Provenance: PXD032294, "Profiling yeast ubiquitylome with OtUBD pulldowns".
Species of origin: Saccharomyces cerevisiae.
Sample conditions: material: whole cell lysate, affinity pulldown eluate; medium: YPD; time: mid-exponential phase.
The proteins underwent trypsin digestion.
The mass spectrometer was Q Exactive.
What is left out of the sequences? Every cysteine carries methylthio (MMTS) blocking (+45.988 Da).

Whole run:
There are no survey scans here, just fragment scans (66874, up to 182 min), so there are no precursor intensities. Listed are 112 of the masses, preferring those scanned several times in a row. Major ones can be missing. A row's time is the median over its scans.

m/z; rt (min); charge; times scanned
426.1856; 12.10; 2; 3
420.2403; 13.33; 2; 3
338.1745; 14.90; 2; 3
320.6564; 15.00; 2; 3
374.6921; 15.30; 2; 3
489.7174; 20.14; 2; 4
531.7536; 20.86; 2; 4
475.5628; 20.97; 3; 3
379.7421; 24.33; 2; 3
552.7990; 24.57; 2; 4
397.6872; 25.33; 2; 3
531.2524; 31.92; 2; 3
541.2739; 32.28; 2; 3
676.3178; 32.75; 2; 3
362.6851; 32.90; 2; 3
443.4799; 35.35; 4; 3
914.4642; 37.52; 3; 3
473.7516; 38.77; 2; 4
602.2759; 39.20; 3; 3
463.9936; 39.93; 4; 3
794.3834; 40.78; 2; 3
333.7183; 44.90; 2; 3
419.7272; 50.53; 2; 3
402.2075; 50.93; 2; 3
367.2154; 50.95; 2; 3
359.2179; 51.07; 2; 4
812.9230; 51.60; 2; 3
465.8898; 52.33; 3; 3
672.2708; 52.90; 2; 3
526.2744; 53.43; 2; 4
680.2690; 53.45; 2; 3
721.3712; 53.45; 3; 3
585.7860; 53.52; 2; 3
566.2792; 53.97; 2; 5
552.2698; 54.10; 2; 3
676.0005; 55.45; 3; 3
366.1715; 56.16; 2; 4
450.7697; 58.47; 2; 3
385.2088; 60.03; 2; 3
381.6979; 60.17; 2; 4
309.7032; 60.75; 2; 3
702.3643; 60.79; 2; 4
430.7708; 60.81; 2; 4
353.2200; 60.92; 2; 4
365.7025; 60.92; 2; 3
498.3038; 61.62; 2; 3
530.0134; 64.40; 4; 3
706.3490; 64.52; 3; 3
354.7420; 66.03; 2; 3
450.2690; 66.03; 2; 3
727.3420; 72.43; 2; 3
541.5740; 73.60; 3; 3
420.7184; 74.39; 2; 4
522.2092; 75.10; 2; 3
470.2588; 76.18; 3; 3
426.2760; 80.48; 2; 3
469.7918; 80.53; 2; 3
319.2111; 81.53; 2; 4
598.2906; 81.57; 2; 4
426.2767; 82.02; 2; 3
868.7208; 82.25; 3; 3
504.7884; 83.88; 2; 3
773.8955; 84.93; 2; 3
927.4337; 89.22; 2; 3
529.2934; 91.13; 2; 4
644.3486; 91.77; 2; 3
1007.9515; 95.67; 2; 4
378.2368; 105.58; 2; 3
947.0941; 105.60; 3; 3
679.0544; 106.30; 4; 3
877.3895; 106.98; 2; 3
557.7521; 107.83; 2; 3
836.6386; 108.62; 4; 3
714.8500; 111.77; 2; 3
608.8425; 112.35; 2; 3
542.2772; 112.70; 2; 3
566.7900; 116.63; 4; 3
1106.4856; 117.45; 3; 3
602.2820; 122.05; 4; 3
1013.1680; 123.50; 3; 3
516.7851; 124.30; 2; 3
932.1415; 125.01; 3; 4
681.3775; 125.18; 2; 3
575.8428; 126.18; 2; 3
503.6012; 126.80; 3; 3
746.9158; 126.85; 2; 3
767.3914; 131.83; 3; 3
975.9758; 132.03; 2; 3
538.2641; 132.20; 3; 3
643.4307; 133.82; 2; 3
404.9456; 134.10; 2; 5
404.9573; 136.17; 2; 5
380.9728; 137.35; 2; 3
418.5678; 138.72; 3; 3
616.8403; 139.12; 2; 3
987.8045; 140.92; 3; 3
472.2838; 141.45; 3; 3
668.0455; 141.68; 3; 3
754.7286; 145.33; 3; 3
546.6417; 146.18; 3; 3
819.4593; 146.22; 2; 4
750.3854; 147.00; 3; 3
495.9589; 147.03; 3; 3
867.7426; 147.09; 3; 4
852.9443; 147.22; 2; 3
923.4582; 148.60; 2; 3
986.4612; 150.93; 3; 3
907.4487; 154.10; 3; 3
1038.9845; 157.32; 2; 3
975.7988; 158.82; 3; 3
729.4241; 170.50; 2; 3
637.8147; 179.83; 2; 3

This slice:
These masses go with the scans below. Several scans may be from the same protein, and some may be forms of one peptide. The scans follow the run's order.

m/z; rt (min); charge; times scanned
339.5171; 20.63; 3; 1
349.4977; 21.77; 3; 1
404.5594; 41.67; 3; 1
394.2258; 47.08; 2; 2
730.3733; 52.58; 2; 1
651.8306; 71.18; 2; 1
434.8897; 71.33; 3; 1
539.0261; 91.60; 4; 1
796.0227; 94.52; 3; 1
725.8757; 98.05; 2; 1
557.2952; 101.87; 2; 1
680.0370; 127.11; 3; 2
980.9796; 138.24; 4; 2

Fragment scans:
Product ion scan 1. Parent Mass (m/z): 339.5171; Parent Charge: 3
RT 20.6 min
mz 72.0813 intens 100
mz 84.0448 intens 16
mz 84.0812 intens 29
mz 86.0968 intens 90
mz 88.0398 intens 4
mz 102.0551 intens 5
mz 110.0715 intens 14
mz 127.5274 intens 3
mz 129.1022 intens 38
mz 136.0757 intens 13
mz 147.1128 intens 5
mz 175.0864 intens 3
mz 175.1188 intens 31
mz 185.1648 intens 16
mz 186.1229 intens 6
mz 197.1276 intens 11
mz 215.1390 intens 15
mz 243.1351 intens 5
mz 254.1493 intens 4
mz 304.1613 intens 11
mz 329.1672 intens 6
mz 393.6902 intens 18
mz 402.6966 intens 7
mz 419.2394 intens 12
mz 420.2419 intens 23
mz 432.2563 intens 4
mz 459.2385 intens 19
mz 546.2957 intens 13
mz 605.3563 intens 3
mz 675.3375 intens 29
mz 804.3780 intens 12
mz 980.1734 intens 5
Interpretation: VLEENKER, confident
Protein: Conserved oligomeric Golgi complex subunit 6 (COG6, P53959)
Fragment matches: 72.0813 immonium V, 86.0968 immonium L/I, 175.1188 y1+, 675.3375 y5+, 84.0812 immonium K-NH3, 459.2385 y7++, 393.6902 y6-H2O++, 84.0448 immonium E-H2O, 185.1648 a2+, 215.1390 int LE-CO, 546.2957 y4+, 804.3780 y6+, 304.1613 y2+, 402.6966 y6++, 329.1672 y5-H2O++, 102.0551 immonium E, 243.1351 int LE, 432.2563 y3+

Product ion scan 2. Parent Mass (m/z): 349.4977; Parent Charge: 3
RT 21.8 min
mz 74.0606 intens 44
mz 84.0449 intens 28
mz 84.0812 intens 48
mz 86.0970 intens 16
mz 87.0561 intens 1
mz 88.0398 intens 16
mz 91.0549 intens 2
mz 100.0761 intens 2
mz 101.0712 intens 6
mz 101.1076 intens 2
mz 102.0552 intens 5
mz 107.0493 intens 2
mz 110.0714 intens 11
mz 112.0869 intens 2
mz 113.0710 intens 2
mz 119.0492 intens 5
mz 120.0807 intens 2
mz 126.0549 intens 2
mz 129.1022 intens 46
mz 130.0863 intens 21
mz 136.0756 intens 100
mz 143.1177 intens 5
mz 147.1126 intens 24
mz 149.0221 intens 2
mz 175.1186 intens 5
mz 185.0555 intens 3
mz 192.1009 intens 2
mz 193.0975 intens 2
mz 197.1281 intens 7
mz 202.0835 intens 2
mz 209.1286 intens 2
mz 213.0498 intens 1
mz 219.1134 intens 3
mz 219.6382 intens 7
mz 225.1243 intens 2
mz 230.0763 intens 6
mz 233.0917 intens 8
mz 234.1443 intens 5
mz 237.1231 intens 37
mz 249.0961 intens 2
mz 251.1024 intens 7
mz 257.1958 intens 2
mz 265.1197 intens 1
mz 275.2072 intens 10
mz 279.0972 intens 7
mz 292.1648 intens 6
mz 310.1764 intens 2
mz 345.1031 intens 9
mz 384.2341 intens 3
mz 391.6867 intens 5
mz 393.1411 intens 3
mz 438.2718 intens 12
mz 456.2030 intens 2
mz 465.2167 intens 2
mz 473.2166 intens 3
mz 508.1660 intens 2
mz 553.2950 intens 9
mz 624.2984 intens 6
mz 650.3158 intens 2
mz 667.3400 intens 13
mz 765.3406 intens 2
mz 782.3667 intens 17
Interpretation: TYDNDYKK, confident
Protein: Oligopeptide transporter 1 (OPT1, P40897)
Fragment matches: 136.0756 immonium Y, 84.0812 immonium K-NH3, 129.1022 y1-H2O+, 74.0606 y1++, 237.1231 a2+, 147.1126 y1+, 130.0863 y1-NH3+, 782.3667 y6+, 88.0398 immonium D, 667.3400 y5+, 438.2718 y3+, 275.2072 y2+, 553.2950 y4+, 345.1031 int DND, 219.6382 y3++, 251.1024 int YD-CO, 279.0972 int YD, 292.1648 int YK, 230.0763 int DN, 391.6867 y6++, 473.2166 y7++, 393.1411 int YDN, 202.0835 int DN-CO, 650.3158 y5-NH3+, 765.3406 y6-NH3+, 257.1958 y2-H2O+, 101.1076 immonium K, 508.1660 int YDND, 265.1197 b2+, 87.0561 immonium N

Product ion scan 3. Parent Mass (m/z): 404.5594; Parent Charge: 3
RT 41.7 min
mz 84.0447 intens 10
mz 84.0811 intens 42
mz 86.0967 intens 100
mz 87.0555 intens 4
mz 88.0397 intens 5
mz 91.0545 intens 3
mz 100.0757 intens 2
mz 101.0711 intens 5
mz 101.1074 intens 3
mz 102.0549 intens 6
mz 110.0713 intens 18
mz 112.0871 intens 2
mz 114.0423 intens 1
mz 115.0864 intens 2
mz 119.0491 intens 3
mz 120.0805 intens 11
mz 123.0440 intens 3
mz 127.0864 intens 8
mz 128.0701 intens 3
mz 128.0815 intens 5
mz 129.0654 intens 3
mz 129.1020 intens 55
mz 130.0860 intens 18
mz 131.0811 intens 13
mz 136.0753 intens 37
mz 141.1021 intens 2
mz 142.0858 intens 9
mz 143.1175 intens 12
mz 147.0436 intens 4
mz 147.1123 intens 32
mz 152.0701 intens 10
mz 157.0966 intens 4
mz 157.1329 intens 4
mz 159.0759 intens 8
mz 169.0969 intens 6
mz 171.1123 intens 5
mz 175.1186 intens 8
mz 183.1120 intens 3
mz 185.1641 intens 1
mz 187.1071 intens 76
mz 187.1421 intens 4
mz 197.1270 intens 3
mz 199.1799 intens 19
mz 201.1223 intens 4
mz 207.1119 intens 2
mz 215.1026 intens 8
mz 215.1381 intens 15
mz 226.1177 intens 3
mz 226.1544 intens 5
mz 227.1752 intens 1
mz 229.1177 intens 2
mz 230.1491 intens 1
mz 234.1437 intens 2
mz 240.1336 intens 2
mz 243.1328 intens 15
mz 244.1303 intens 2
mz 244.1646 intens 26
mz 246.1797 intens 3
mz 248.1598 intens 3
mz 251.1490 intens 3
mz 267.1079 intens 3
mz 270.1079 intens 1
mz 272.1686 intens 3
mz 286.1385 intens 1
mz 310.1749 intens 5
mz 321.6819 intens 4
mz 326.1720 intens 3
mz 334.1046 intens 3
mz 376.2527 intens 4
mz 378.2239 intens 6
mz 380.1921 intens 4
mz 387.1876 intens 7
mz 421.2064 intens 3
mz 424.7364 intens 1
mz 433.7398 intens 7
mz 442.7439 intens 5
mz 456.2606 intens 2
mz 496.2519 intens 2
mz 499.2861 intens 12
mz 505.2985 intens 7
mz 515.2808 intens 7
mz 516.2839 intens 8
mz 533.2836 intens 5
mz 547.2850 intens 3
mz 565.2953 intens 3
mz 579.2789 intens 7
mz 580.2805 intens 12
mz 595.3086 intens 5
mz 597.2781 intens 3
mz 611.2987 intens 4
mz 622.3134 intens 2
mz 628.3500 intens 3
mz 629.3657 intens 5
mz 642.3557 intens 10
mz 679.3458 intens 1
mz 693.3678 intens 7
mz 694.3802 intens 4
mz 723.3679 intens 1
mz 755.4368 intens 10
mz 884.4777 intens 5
Interpretation: DVIEIHETKK, confident
Protein: Long-chain-fatty-acid--CoA ligase 3 (FAA3, P39002)
Fragment matches: 86.0967 immonium L/I, 187.1071 a2+, 129.1020 y1-H2O+, 84.0811 immonium K-NH3, 147.1123 y1+, 130.0860 y1-NH3+, 110.0713 immonium H, 499.2861 y8++, 755.4368 y6+, 642.3557 y5+, 84.0447 immonium E-H2O, 215.1026 b2+, 433.7398 y7-H2O++, 505.2985 y4+, 378.2239 y6++, 102.0549 immonium E, 88.0397 a1+, 442.7439 y7++, 310.1749 b3-H2O+, 884.4777 y7+, 533.2836 b9++, 321.6819 y5++, 380.1921 int EIH, 376.2527 y3+, 101.1074 immonium K, 496.2519 int HETK

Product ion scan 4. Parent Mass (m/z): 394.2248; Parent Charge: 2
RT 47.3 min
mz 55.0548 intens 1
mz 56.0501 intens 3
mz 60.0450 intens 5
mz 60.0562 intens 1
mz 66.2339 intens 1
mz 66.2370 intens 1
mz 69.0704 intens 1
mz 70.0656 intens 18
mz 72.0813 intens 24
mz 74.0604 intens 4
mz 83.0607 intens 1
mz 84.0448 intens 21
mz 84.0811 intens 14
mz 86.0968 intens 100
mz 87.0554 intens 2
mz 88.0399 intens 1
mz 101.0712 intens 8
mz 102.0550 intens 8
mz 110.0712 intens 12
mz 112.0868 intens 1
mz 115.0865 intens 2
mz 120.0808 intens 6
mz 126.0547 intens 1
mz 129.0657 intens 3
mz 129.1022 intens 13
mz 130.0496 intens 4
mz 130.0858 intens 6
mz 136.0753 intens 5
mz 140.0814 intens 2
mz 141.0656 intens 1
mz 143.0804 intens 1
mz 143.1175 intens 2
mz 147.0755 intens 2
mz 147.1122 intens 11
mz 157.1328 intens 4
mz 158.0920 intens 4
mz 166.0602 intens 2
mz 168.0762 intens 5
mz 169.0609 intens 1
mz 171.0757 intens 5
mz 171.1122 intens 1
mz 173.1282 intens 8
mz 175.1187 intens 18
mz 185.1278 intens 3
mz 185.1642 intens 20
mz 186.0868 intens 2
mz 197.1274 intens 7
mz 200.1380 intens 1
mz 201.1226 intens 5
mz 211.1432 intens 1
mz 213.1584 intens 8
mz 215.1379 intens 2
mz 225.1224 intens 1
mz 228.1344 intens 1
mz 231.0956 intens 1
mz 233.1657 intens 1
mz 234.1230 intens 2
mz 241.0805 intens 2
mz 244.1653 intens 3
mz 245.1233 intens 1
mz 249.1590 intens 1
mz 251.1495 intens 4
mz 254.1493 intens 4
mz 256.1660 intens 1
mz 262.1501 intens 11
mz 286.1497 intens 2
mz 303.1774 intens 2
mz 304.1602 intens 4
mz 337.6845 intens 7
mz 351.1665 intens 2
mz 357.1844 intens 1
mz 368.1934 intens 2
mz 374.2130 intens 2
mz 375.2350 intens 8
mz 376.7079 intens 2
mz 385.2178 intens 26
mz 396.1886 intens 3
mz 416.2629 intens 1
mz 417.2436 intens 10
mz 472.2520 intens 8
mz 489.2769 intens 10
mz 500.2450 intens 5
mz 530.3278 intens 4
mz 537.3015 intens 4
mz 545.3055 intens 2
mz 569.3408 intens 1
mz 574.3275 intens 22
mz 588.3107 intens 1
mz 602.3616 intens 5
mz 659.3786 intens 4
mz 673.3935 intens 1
Interpretation: QGLNLSR, confident
Protein: Oligopeptide transporter 1 (OPT1, P40897)
Fragment matches: 86.0968 immonium L/I, 385.2178 parent-H2O++, 84.0448 immonium Q-NH3, 175.1187 y1+, 262.1501 y2+, 489.2769 y4+, 472.2520 y4-NH3+, 375.2350 y3+, 101.0712 a1+, 60.0450 immonium S, 168.0762 b2-H2O+, 602.3616 y5+, 659.3786 y6+, 158.0920 a2+, 396.1886 b4-NH3+, 186.0868 b2+, 87.0554 immonium N, 112.0868 immonium R-NH3, 169.0609 b2-NH3+, 245.1233 y2-NH3+

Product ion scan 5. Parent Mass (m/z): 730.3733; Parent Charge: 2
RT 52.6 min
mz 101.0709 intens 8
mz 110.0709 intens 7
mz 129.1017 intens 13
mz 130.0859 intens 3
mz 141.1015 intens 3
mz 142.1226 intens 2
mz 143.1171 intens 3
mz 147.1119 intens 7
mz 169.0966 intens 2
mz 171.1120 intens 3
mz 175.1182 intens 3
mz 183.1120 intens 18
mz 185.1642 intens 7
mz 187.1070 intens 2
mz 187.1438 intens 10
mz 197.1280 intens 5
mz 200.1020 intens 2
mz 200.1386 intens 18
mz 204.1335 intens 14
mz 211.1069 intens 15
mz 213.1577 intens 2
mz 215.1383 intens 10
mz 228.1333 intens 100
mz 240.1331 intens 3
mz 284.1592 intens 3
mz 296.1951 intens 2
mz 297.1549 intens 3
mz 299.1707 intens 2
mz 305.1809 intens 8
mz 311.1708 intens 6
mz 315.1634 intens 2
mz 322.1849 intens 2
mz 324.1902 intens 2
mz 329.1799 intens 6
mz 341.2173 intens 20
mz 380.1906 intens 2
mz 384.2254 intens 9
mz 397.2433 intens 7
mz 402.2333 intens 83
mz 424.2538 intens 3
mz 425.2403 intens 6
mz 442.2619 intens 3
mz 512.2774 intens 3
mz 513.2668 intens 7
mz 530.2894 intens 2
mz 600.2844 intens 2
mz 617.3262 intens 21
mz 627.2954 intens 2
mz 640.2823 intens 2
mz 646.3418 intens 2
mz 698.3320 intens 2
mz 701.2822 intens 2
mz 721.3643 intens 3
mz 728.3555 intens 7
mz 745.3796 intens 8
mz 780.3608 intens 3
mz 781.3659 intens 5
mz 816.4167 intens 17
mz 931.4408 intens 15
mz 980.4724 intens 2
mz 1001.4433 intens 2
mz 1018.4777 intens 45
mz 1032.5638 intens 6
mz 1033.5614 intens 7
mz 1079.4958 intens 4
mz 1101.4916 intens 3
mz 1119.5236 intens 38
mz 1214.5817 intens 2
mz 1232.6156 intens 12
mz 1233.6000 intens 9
Interpretation: LNLTSDAQSQPTGK, confident
Protein: Conserved oligomeric Golgi complex subunit 6 (COG6, P53959)
Fragment matches: 228.1333 b2+, 402.2333 y4+, 1018.4777 y10+, 1119.5236 y11+, 617.3262 y6+, 341.2173 b3+, 200.1386 a2+, 816.4167 y8+, 211.1069 b2-NH3+, 931.4408 y9+, 204.1335 y2+, 129.1017 y1-H2O+, 1232.6156 y12+, 187.1438 int LT-CO, 215.1383 int LT, 384.2254 y4-H2O+, 101.0709 immonium Q, 305.1809 y3+, 745.3796 y7+, 728.3555 y7-NH3+, 147.1119 y1+, 513.2668 y5-NH3+, 311.1708 int NLT-H2O, 425.2403 b4-NH3+, 329.1799 int NLT, 197.1280 int LT-H2O, 130.0859 y1-NH3+, 442.2619 b4+, 424.2538 b4-H2O+, 721.3643 parent-H2O++, 530.2894 y5+, 324.1902 b3-NH3+, 200.1020 int AQ, 187.1070 y2-NH3+, 1001.4433 y10-NH3+, 698.3320 b7-NH3+, 627.2954 b6-NH3+

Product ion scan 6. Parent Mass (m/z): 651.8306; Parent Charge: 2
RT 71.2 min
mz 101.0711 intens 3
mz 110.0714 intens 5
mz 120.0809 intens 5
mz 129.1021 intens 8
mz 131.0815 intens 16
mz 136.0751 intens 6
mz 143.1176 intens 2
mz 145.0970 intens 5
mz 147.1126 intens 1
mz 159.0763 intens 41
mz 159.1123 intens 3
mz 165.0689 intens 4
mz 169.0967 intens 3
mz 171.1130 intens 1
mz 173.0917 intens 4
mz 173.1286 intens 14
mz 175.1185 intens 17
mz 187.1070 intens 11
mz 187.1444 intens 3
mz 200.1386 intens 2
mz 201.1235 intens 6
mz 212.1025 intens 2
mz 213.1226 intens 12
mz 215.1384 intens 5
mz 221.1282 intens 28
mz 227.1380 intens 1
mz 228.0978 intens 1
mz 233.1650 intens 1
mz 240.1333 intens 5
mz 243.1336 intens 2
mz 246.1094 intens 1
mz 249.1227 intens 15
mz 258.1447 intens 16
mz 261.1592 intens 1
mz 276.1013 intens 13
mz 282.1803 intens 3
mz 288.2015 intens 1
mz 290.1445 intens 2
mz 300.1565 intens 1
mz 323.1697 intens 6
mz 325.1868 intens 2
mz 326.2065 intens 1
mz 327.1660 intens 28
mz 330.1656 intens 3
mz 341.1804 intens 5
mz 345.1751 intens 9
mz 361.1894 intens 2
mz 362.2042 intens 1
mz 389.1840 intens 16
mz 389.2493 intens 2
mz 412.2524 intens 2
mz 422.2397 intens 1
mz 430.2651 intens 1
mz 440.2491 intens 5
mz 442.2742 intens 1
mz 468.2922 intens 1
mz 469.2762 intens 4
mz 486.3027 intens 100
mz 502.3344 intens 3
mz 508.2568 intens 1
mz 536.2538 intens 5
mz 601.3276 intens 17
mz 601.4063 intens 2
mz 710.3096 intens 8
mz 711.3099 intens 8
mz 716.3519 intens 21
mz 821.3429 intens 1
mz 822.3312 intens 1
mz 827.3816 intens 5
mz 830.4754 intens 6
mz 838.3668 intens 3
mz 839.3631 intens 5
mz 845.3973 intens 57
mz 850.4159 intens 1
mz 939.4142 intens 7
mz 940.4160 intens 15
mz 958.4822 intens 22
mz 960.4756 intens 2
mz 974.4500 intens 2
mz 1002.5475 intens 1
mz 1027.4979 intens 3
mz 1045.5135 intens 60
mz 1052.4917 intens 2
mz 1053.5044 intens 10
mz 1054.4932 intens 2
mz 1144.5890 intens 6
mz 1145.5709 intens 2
Interpretation: SAVSIEDDPTIR, confident
Protein: Oligopeptide transporter 1 (OPT1, P40897)
Fragment matches: 486.3027 y4+, 1045.5135 y9+, 845.3973 y7+, 159.0763 b2+, 327.1660 b4-H2O+, 958.4822 y8+, 716.3519 y6+, 175.1185 y1+, 601.3276 y5+, 131.0815 a2+, 258.1447 b3+, 173.1286 int SI-CO, 187.1070 int VS, 345.1751 b4+, 1144.5890 y10+, 201.1235 int SI, 827.3816 y7-H2O+, 240.1333 b3-H2O+, 215.1384 int TI, 440.2491 b5-H2O+, 469.2762 y4-NH3+, 1027.4979 y9-H2O+, 330.1656 int SIE, 187.1444 int TI-CO, 169.0967 int VS-H2O, 159.1123 int VS-CO, 143.1176 int AV-CO, 389.2493 y3+, 243.1336 int IE, 171.1130 int AV, 468.2922 y4-H2O+, 288.2015 y2+

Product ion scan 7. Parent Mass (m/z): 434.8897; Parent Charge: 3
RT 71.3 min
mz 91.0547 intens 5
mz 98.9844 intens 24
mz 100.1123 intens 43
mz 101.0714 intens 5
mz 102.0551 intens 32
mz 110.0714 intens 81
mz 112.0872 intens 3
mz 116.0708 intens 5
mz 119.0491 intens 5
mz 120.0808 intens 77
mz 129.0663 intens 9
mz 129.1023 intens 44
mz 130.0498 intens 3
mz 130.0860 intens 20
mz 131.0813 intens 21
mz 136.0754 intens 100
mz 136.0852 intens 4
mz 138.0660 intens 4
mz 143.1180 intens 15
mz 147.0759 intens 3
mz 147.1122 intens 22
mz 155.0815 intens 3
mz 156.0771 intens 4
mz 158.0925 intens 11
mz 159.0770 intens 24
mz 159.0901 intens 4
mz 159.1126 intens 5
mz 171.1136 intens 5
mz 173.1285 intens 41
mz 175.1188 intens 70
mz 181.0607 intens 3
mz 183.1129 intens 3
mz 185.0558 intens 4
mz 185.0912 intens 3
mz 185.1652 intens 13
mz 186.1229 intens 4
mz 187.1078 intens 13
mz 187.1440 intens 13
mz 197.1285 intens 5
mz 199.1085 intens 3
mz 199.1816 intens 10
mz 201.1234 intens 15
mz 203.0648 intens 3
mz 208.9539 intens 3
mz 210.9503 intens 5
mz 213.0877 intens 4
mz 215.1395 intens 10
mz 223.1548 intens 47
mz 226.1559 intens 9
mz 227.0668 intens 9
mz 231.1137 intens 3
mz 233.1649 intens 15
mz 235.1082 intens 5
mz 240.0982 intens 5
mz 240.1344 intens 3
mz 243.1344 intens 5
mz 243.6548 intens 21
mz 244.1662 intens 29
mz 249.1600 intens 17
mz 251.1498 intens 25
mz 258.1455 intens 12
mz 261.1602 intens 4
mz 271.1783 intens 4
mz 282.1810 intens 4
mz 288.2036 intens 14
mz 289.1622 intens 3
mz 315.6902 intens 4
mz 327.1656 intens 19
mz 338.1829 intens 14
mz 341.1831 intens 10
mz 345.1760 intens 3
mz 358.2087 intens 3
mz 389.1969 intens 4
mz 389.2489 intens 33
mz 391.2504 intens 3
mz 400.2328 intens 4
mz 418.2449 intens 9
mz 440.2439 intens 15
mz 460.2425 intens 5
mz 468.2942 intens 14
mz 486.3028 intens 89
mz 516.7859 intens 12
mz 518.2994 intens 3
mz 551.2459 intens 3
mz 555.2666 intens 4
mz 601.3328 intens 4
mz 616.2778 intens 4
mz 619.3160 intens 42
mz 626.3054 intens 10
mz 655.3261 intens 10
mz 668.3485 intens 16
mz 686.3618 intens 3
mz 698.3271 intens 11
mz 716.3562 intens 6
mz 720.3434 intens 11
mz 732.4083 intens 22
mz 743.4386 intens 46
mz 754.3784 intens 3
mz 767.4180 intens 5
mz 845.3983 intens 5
Same neutral mass as scan 6, in a different charge state and at about the same time. Shared peaks include that scan's b4+, y1+, y2+, y3+, y4+, y5+, y6+ and y7+.
Interpretation: SAVSIEDDPTIR, confident
Protein: Oligopeptide transporter 1 (OPT1, P40897)
Fragment matches: 486.3028 y4+, 175.1188 y1+, 389.2489 y3+, 102.0551 immonium E, 159.0770 b2+, 243.6548 y4++, 131.0813 a2+, 327.1656 b4-H2O+, 288.2036 y2+, 468.2942 y4-H2O+, 258.1455 b3+, 158.0925 y1-NH3+, 716.3562 y6+, 845.3983 y7+, 601.3328 y5+, 186.1229 y3-H2O++, 271.1783 y2-NH3+, 240.1344 b3-H2O+, 345.1760 b4+, 112.0872 immonium R-NH3

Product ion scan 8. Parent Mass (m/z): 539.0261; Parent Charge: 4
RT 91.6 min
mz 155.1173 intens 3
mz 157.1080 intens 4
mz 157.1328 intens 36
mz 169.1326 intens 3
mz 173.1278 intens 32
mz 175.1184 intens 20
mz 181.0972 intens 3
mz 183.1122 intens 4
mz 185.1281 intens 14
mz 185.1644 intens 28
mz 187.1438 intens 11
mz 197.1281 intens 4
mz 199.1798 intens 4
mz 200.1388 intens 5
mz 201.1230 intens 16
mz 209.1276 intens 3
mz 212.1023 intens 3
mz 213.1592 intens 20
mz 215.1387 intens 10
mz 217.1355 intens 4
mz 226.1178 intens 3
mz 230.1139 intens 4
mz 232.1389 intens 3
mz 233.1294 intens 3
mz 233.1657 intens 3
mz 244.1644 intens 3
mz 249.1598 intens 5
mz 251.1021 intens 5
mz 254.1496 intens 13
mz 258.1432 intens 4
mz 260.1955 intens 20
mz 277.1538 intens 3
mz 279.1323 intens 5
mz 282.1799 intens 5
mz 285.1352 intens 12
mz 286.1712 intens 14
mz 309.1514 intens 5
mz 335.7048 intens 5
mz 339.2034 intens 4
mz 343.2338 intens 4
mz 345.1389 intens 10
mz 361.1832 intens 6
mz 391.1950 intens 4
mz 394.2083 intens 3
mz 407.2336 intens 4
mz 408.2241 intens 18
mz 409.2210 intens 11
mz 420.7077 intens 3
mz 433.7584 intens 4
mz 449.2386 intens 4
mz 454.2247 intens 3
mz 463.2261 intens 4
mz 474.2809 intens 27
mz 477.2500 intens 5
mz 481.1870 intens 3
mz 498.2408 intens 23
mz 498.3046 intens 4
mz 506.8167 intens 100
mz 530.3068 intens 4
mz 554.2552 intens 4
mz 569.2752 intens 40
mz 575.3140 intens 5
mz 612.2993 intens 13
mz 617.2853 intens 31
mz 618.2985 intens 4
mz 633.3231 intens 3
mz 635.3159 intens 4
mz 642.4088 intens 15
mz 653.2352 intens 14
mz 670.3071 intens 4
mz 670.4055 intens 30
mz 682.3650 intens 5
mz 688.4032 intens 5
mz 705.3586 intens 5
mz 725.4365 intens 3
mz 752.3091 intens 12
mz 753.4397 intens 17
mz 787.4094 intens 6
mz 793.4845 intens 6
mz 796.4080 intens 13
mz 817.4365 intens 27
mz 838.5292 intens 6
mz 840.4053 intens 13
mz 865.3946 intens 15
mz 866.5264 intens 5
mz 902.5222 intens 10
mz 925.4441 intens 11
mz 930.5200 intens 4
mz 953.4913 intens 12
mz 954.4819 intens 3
Interpretation: ALTQDVKEETLENIAHEGR, confident
Protein: tRNA(Thr) (cytosine(32)-N(3))-methyltransferase (ABP140, Q08641)
Fragment matches: 569.2752 y5+, 157.1328 a2+, 498.2408 y4+, 175.1184 y1+, 286.1712 b3+, 185.1281 b2+, 796.4080 y7+, 925.4441 y8+, 345.1389 int TQD, 361.1832 y3+, 682.3650 y6+, 309.1514 y8+++, 157.1080 y1-H2O+, 463.2261 y8++, 454.2247 y8-H2O++, 181.0972 y3++, 232.1389 y2+

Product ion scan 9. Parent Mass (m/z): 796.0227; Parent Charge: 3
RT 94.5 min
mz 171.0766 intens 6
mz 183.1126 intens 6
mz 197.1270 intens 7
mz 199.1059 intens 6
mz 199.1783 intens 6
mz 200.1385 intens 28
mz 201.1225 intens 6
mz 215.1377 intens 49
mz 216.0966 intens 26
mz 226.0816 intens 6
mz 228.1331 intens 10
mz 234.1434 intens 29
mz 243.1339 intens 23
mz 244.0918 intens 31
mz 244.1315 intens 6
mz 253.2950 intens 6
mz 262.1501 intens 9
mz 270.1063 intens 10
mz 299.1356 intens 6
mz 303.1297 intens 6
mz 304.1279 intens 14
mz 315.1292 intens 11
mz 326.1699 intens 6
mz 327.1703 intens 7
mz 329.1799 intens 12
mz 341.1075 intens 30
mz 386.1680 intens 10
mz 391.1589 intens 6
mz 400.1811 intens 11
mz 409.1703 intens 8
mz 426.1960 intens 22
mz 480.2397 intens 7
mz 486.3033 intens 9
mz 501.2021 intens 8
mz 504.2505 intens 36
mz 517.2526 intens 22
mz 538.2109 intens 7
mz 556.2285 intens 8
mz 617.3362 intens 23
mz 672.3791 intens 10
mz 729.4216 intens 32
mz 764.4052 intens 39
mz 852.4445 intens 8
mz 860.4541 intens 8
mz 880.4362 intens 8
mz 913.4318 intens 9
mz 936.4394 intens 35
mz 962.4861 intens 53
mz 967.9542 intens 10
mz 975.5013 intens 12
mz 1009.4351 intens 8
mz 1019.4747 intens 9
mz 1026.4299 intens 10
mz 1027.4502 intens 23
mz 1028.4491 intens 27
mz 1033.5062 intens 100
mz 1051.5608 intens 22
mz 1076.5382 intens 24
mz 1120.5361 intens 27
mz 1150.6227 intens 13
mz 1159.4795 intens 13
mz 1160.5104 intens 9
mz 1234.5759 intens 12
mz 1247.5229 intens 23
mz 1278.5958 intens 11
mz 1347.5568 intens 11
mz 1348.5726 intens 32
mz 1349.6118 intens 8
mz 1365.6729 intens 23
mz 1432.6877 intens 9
Interpretation: SSFSGASSNEPTNSPGDFLNQSR, fairly confident
Protein: IME2-dependent-signaling protein (IDS2, P46958)
Fragment matches: 1033.5062 y9+, 764.4052 y6+, 504.2505 y4+, 936.4394 y8+, 1120.5361 y10+, 216.0966 int SGA, 617.3362 y5+, 517.2526 y9++, 304.1279 b3-H2O+, 1234.5759 y11+, 400.1811 int PTNS, 270.1063 int PGD, 1432.6877 y13+, 262.1501 y2+, 409.1703 b4+, 391.1589 b4-H2O+, 303.1297 int TNS, 299.1356 int NSP

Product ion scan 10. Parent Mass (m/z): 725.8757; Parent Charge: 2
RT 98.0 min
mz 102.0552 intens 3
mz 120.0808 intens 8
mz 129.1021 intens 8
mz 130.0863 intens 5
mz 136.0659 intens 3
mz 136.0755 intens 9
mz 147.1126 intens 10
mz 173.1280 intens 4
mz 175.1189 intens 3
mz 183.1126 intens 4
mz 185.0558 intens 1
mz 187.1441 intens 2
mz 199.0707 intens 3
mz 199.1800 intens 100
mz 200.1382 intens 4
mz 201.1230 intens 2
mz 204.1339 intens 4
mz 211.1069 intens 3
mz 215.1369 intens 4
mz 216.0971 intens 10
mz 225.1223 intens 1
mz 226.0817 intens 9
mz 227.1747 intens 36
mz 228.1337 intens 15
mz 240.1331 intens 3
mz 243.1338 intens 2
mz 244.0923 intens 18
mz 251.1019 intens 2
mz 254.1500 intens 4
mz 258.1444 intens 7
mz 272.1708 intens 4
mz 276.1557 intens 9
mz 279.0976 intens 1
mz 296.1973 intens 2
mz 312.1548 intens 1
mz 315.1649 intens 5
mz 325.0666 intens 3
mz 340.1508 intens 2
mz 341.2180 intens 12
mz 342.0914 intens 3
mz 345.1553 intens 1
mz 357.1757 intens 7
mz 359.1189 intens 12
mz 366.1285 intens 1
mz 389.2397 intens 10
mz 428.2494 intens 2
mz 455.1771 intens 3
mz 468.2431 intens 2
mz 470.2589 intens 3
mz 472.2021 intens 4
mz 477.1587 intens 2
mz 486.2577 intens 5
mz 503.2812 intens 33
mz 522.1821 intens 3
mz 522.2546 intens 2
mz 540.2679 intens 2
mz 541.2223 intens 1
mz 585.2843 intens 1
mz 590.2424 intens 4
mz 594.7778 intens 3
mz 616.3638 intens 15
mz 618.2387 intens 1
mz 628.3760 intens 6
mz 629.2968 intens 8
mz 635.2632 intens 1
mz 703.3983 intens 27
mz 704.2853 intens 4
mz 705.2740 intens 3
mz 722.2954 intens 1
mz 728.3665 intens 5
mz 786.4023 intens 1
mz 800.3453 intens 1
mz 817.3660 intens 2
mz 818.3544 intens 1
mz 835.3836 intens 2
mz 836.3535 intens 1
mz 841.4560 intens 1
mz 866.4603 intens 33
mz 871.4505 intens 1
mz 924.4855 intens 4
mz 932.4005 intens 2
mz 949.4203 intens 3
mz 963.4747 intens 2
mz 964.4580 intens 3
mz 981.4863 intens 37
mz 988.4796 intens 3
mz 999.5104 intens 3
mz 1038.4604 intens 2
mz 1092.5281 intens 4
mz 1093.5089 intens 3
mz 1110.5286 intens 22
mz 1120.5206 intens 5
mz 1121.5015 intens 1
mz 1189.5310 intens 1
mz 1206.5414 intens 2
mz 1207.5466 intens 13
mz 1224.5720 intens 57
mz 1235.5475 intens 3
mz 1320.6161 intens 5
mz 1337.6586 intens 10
Interpretation: ILNEDYSINLEK, confident
Protein: Oligopeptide transporter 1 (OPT1, P40897)
Fragment matches: 199.1800 a2+, 1224.5720 y10+, 981.4863 y8+, 227.1747 b2+, 503.2812 y4+, 866.4603 y7+, 703.3983 y6+, 1110.5286 y9+, 244.0923 int NE, 228.1337 int LN, 616.3638 y5+, 1207.5466 y10-NH3+, 359.1189 int NED, 341.2180 b3+, 216.0971 int NE-CO, 147.1126 y1+, 389.2397 y3+, 1337.6586 y11+, 226.0817 int NE-H2O, 136.0755 immonium Y, 276.1557 y2+, 129.1021 y1-H2O+, 258.1444 y2-H2O+, 357.1757 int LNE, 486.2577 y4-NH3+, 315.1649 int SIN, 130.0863 y1-NH3+, 1092.5281 y9-H2O+, 200.1382 int LN-CO, 215.1369 int LE-CO, 183.1126 int SI-H2O, 472.2021 int LNED, 173.1280 int SI-CO, 1093.5089 y9-NH3+, 470.2589 b4+, 964.4580 y8-NH3+, 522.1821 int NEDY, 102.0552 immonium E, 251.1019 int YS, 835.3836 b7+, 243.1338 int LE, 428.2494 int SINL, 817.3660 b7-H2O+, 963.4747 y8-H2O+, 201.1230 int SI, 818.3544 b7-NH3+, 585.2843 b5+, 279.0976 int DY, 225.1223 int LE-H2O, 366.1285 int DYS

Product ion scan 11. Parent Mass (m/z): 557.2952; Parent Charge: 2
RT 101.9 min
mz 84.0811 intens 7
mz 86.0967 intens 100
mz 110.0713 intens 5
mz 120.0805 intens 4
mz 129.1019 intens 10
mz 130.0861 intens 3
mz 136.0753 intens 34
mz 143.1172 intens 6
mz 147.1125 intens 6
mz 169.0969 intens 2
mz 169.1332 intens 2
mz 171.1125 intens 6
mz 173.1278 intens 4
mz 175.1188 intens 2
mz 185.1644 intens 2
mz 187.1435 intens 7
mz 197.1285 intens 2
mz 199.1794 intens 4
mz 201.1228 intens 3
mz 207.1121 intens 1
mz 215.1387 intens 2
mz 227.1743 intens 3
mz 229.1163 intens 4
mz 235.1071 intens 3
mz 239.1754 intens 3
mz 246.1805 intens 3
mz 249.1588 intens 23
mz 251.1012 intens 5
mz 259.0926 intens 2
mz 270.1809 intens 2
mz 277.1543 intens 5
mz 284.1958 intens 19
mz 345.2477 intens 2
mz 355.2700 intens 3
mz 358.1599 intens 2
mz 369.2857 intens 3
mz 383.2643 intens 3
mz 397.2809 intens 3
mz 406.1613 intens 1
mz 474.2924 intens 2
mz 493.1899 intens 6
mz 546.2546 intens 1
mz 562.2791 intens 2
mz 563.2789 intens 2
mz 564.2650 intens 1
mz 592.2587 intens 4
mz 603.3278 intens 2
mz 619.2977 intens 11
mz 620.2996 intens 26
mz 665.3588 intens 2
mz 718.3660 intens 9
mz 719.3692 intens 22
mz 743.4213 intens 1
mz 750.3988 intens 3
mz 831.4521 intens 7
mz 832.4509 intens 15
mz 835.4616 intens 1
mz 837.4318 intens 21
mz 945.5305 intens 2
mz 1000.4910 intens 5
Interpretation: IYSFEEVVK, confident
Protein: Long-chain-fatty-acid--CoA ligase 3 (FAA3, P39002)
Fragment matches: 86.0967 immonium L/I, 136.0753 immonium Y, 249.1588 a2+, 837.4318 y7+, 129.1019 y1-H2O+, 84.0811 immonium K-NH3, 493.1899 int SFEE, 147.1125 y1+, 1000.4910 y8+, 277.1543 b2+, 251.1012 int YS, 120.0805 immonium F, 229.1163 int EV, 235.1071 int SF, 750.3988 y6+, 130.0861 y1-NH3+, 201.1228 int EV-CO, 246.1805 y2+, 603.3278 y5+, 259.0926 int EE, 474.2924 y4+, 345.2477 y3+, 358.1599 int EEV, 406.1613 int FEE, 207.1121 int SF-CO

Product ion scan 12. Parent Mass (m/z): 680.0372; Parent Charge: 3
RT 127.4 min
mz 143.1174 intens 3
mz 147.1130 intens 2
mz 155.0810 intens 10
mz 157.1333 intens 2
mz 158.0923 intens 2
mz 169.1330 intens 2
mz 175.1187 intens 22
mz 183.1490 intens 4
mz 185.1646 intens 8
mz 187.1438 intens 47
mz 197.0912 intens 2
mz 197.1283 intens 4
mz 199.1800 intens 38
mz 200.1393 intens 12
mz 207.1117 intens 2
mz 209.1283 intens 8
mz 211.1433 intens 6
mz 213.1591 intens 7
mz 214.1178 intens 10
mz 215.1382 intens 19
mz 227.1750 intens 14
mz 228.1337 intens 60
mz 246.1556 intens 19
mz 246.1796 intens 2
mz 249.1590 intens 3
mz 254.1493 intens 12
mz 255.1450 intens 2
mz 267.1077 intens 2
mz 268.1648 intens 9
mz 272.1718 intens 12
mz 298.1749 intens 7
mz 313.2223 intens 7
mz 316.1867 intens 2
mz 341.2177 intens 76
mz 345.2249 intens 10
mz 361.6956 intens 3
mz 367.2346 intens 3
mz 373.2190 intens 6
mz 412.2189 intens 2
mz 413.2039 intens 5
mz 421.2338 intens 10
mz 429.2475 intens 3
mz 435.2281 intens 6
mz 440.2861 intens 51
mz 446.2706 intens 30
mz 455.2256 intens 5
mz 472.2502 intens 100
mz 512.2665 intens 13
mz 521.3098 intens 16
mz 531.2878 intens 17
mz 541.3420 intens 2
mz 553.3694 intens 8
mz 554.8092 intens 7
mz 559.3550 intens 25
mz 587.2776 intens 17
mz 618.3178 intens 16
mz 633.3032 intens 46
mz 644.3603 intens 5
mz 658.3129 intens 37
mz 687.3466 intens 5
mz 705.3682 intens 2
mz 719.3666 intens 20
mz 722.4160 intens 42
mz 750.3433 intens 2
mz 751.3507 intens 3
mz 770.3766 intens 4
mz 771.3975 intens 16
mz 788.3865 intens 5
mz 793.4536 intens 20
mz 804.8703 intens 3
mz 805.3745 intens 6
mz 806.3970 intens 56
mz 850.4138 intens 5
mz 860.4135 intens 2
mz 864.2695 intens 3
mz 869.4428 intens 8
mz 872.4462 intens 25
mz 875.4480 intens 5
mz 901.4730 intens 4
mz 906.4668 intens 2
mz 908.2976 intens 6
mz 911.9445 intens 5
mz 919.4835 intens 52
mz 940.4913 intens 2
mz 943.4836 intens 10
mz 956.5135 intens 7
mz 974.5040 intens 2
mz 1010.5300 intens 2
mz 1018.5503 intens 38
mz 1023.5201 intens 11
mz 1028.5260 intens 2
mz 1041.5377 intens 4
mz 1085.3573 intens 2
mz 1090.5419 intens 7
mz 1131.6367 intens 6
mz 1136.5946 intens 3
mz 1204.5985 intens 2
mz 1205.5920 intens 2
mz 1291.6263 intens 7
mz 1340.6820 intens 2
Interpretation: not identified

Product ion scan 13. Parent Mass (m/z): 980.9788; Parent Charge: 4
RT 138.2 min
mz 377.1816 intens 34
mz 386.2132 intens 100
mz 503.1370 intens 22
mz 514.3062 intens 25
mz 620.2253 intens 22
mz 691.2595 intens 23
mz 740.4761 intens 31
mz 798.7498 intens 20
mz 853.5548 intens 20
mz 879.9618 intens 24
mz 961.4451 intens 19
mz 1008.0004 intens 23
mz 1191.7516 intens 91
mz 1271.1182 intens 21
Interpretation: VNYINEDLVSVNQDQSSAEN[+0.9840]YDDDPQIIILKPNR isolated at M+1, doubtful; alternatively VNYINEDLVSVNQDQSSAENYDDDPQIIILKPNR isolated at M+2, doubtful; alternatively VNYINEDLVSVN[+0.9840]QDQSSAENYDDDPQIIILKPNR isolated at M+1, doubtful
Protein: IME2-dependent-signaling protein (IDS2, P46958), if the peptide is right
Fragment matches, assuming the first: 386.2132 y3+, 1191.7516 y10+, 377.1816 b3+, 740.4761 y6+, 514.3062 y4+, 1008.0004 y17++, 853.5548 y7+, 961.4451 b8+

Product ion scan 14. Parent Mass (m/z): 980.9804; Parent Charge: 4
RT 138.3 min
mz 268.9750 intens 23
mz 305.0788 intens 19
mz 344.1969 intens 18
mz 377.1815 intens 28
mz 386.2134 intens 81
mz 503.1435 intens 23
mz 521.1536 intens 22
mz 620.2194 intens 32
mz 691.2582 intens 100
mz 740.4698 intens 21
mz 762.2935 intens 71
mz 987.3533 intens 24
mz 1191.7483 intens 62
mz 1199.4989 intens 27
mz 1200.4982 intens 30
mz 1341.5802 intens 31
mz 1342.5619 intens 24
Interpretation: VNYINEDLVSVNQDQSSAENYDDDPQIIILKPNR isolated at M+2, tentative
Protein: IME2-dependent-signaling protein (IDS2, P46958), if the peptide is right
Fragment matches: 386.2134 y3+, 1191.7483 y10+, 377.1815 b3+, 740.4698 y6+

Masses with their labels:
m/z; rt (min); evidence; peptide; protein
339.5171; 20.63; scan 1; VLEENKER; COG6
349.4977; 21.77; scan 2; TYDNDYKK; OPT1
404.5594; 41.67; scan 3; DVIEIHETKK; FAA3
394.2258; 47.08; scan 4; QGLNLSR; OPT1
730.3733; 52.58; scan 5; LNLTSDAQSQPTGK; COG6
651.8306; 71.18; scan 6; SAVSIEDDPTIR; OPT1
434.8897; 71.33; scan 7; SAVSIEDDPTIR; OPT1
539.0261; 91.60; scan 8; ALTQDVKEETLENIAHEGR; ABP140
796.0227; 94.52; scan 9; SSFSGASSNEPTNSPGDFLNQSR; IDS2
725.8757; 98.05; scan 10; ILNEDYSINLEK; OPT1
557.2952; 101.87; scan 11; IYSFEEVVK; FAA3
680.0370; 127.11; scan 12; unknown; -
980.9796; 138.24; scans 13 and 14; VNYINEDLVSVNQDQSSAENYDDDPQIIILKPNR isolated at M+2 (only a guess); IDS2, if the peptide is right

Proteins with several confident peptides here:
- Scans 1 and 5: 2 peptides of Conserved oligomeric Golgi complex subunit 6 (COG6, P53959). These scans cover residues 27-40 and 170-177 of its 839 residues.
- Scans 2, 4, 6, 7 and 10: 4 peptides of Oligopeptide transporter 1 (OPT1, P40897). These scans cover residues 92-103, 404-415, 571-577 and 776-783 of its 799 residues.
- Scans 3 and 11: 2 peptides of Long-chain-fatty-acid--CoA ligase 3 (FAA3, P39002). These scans cover residues 63-72 and 237-245 of its 694 residues.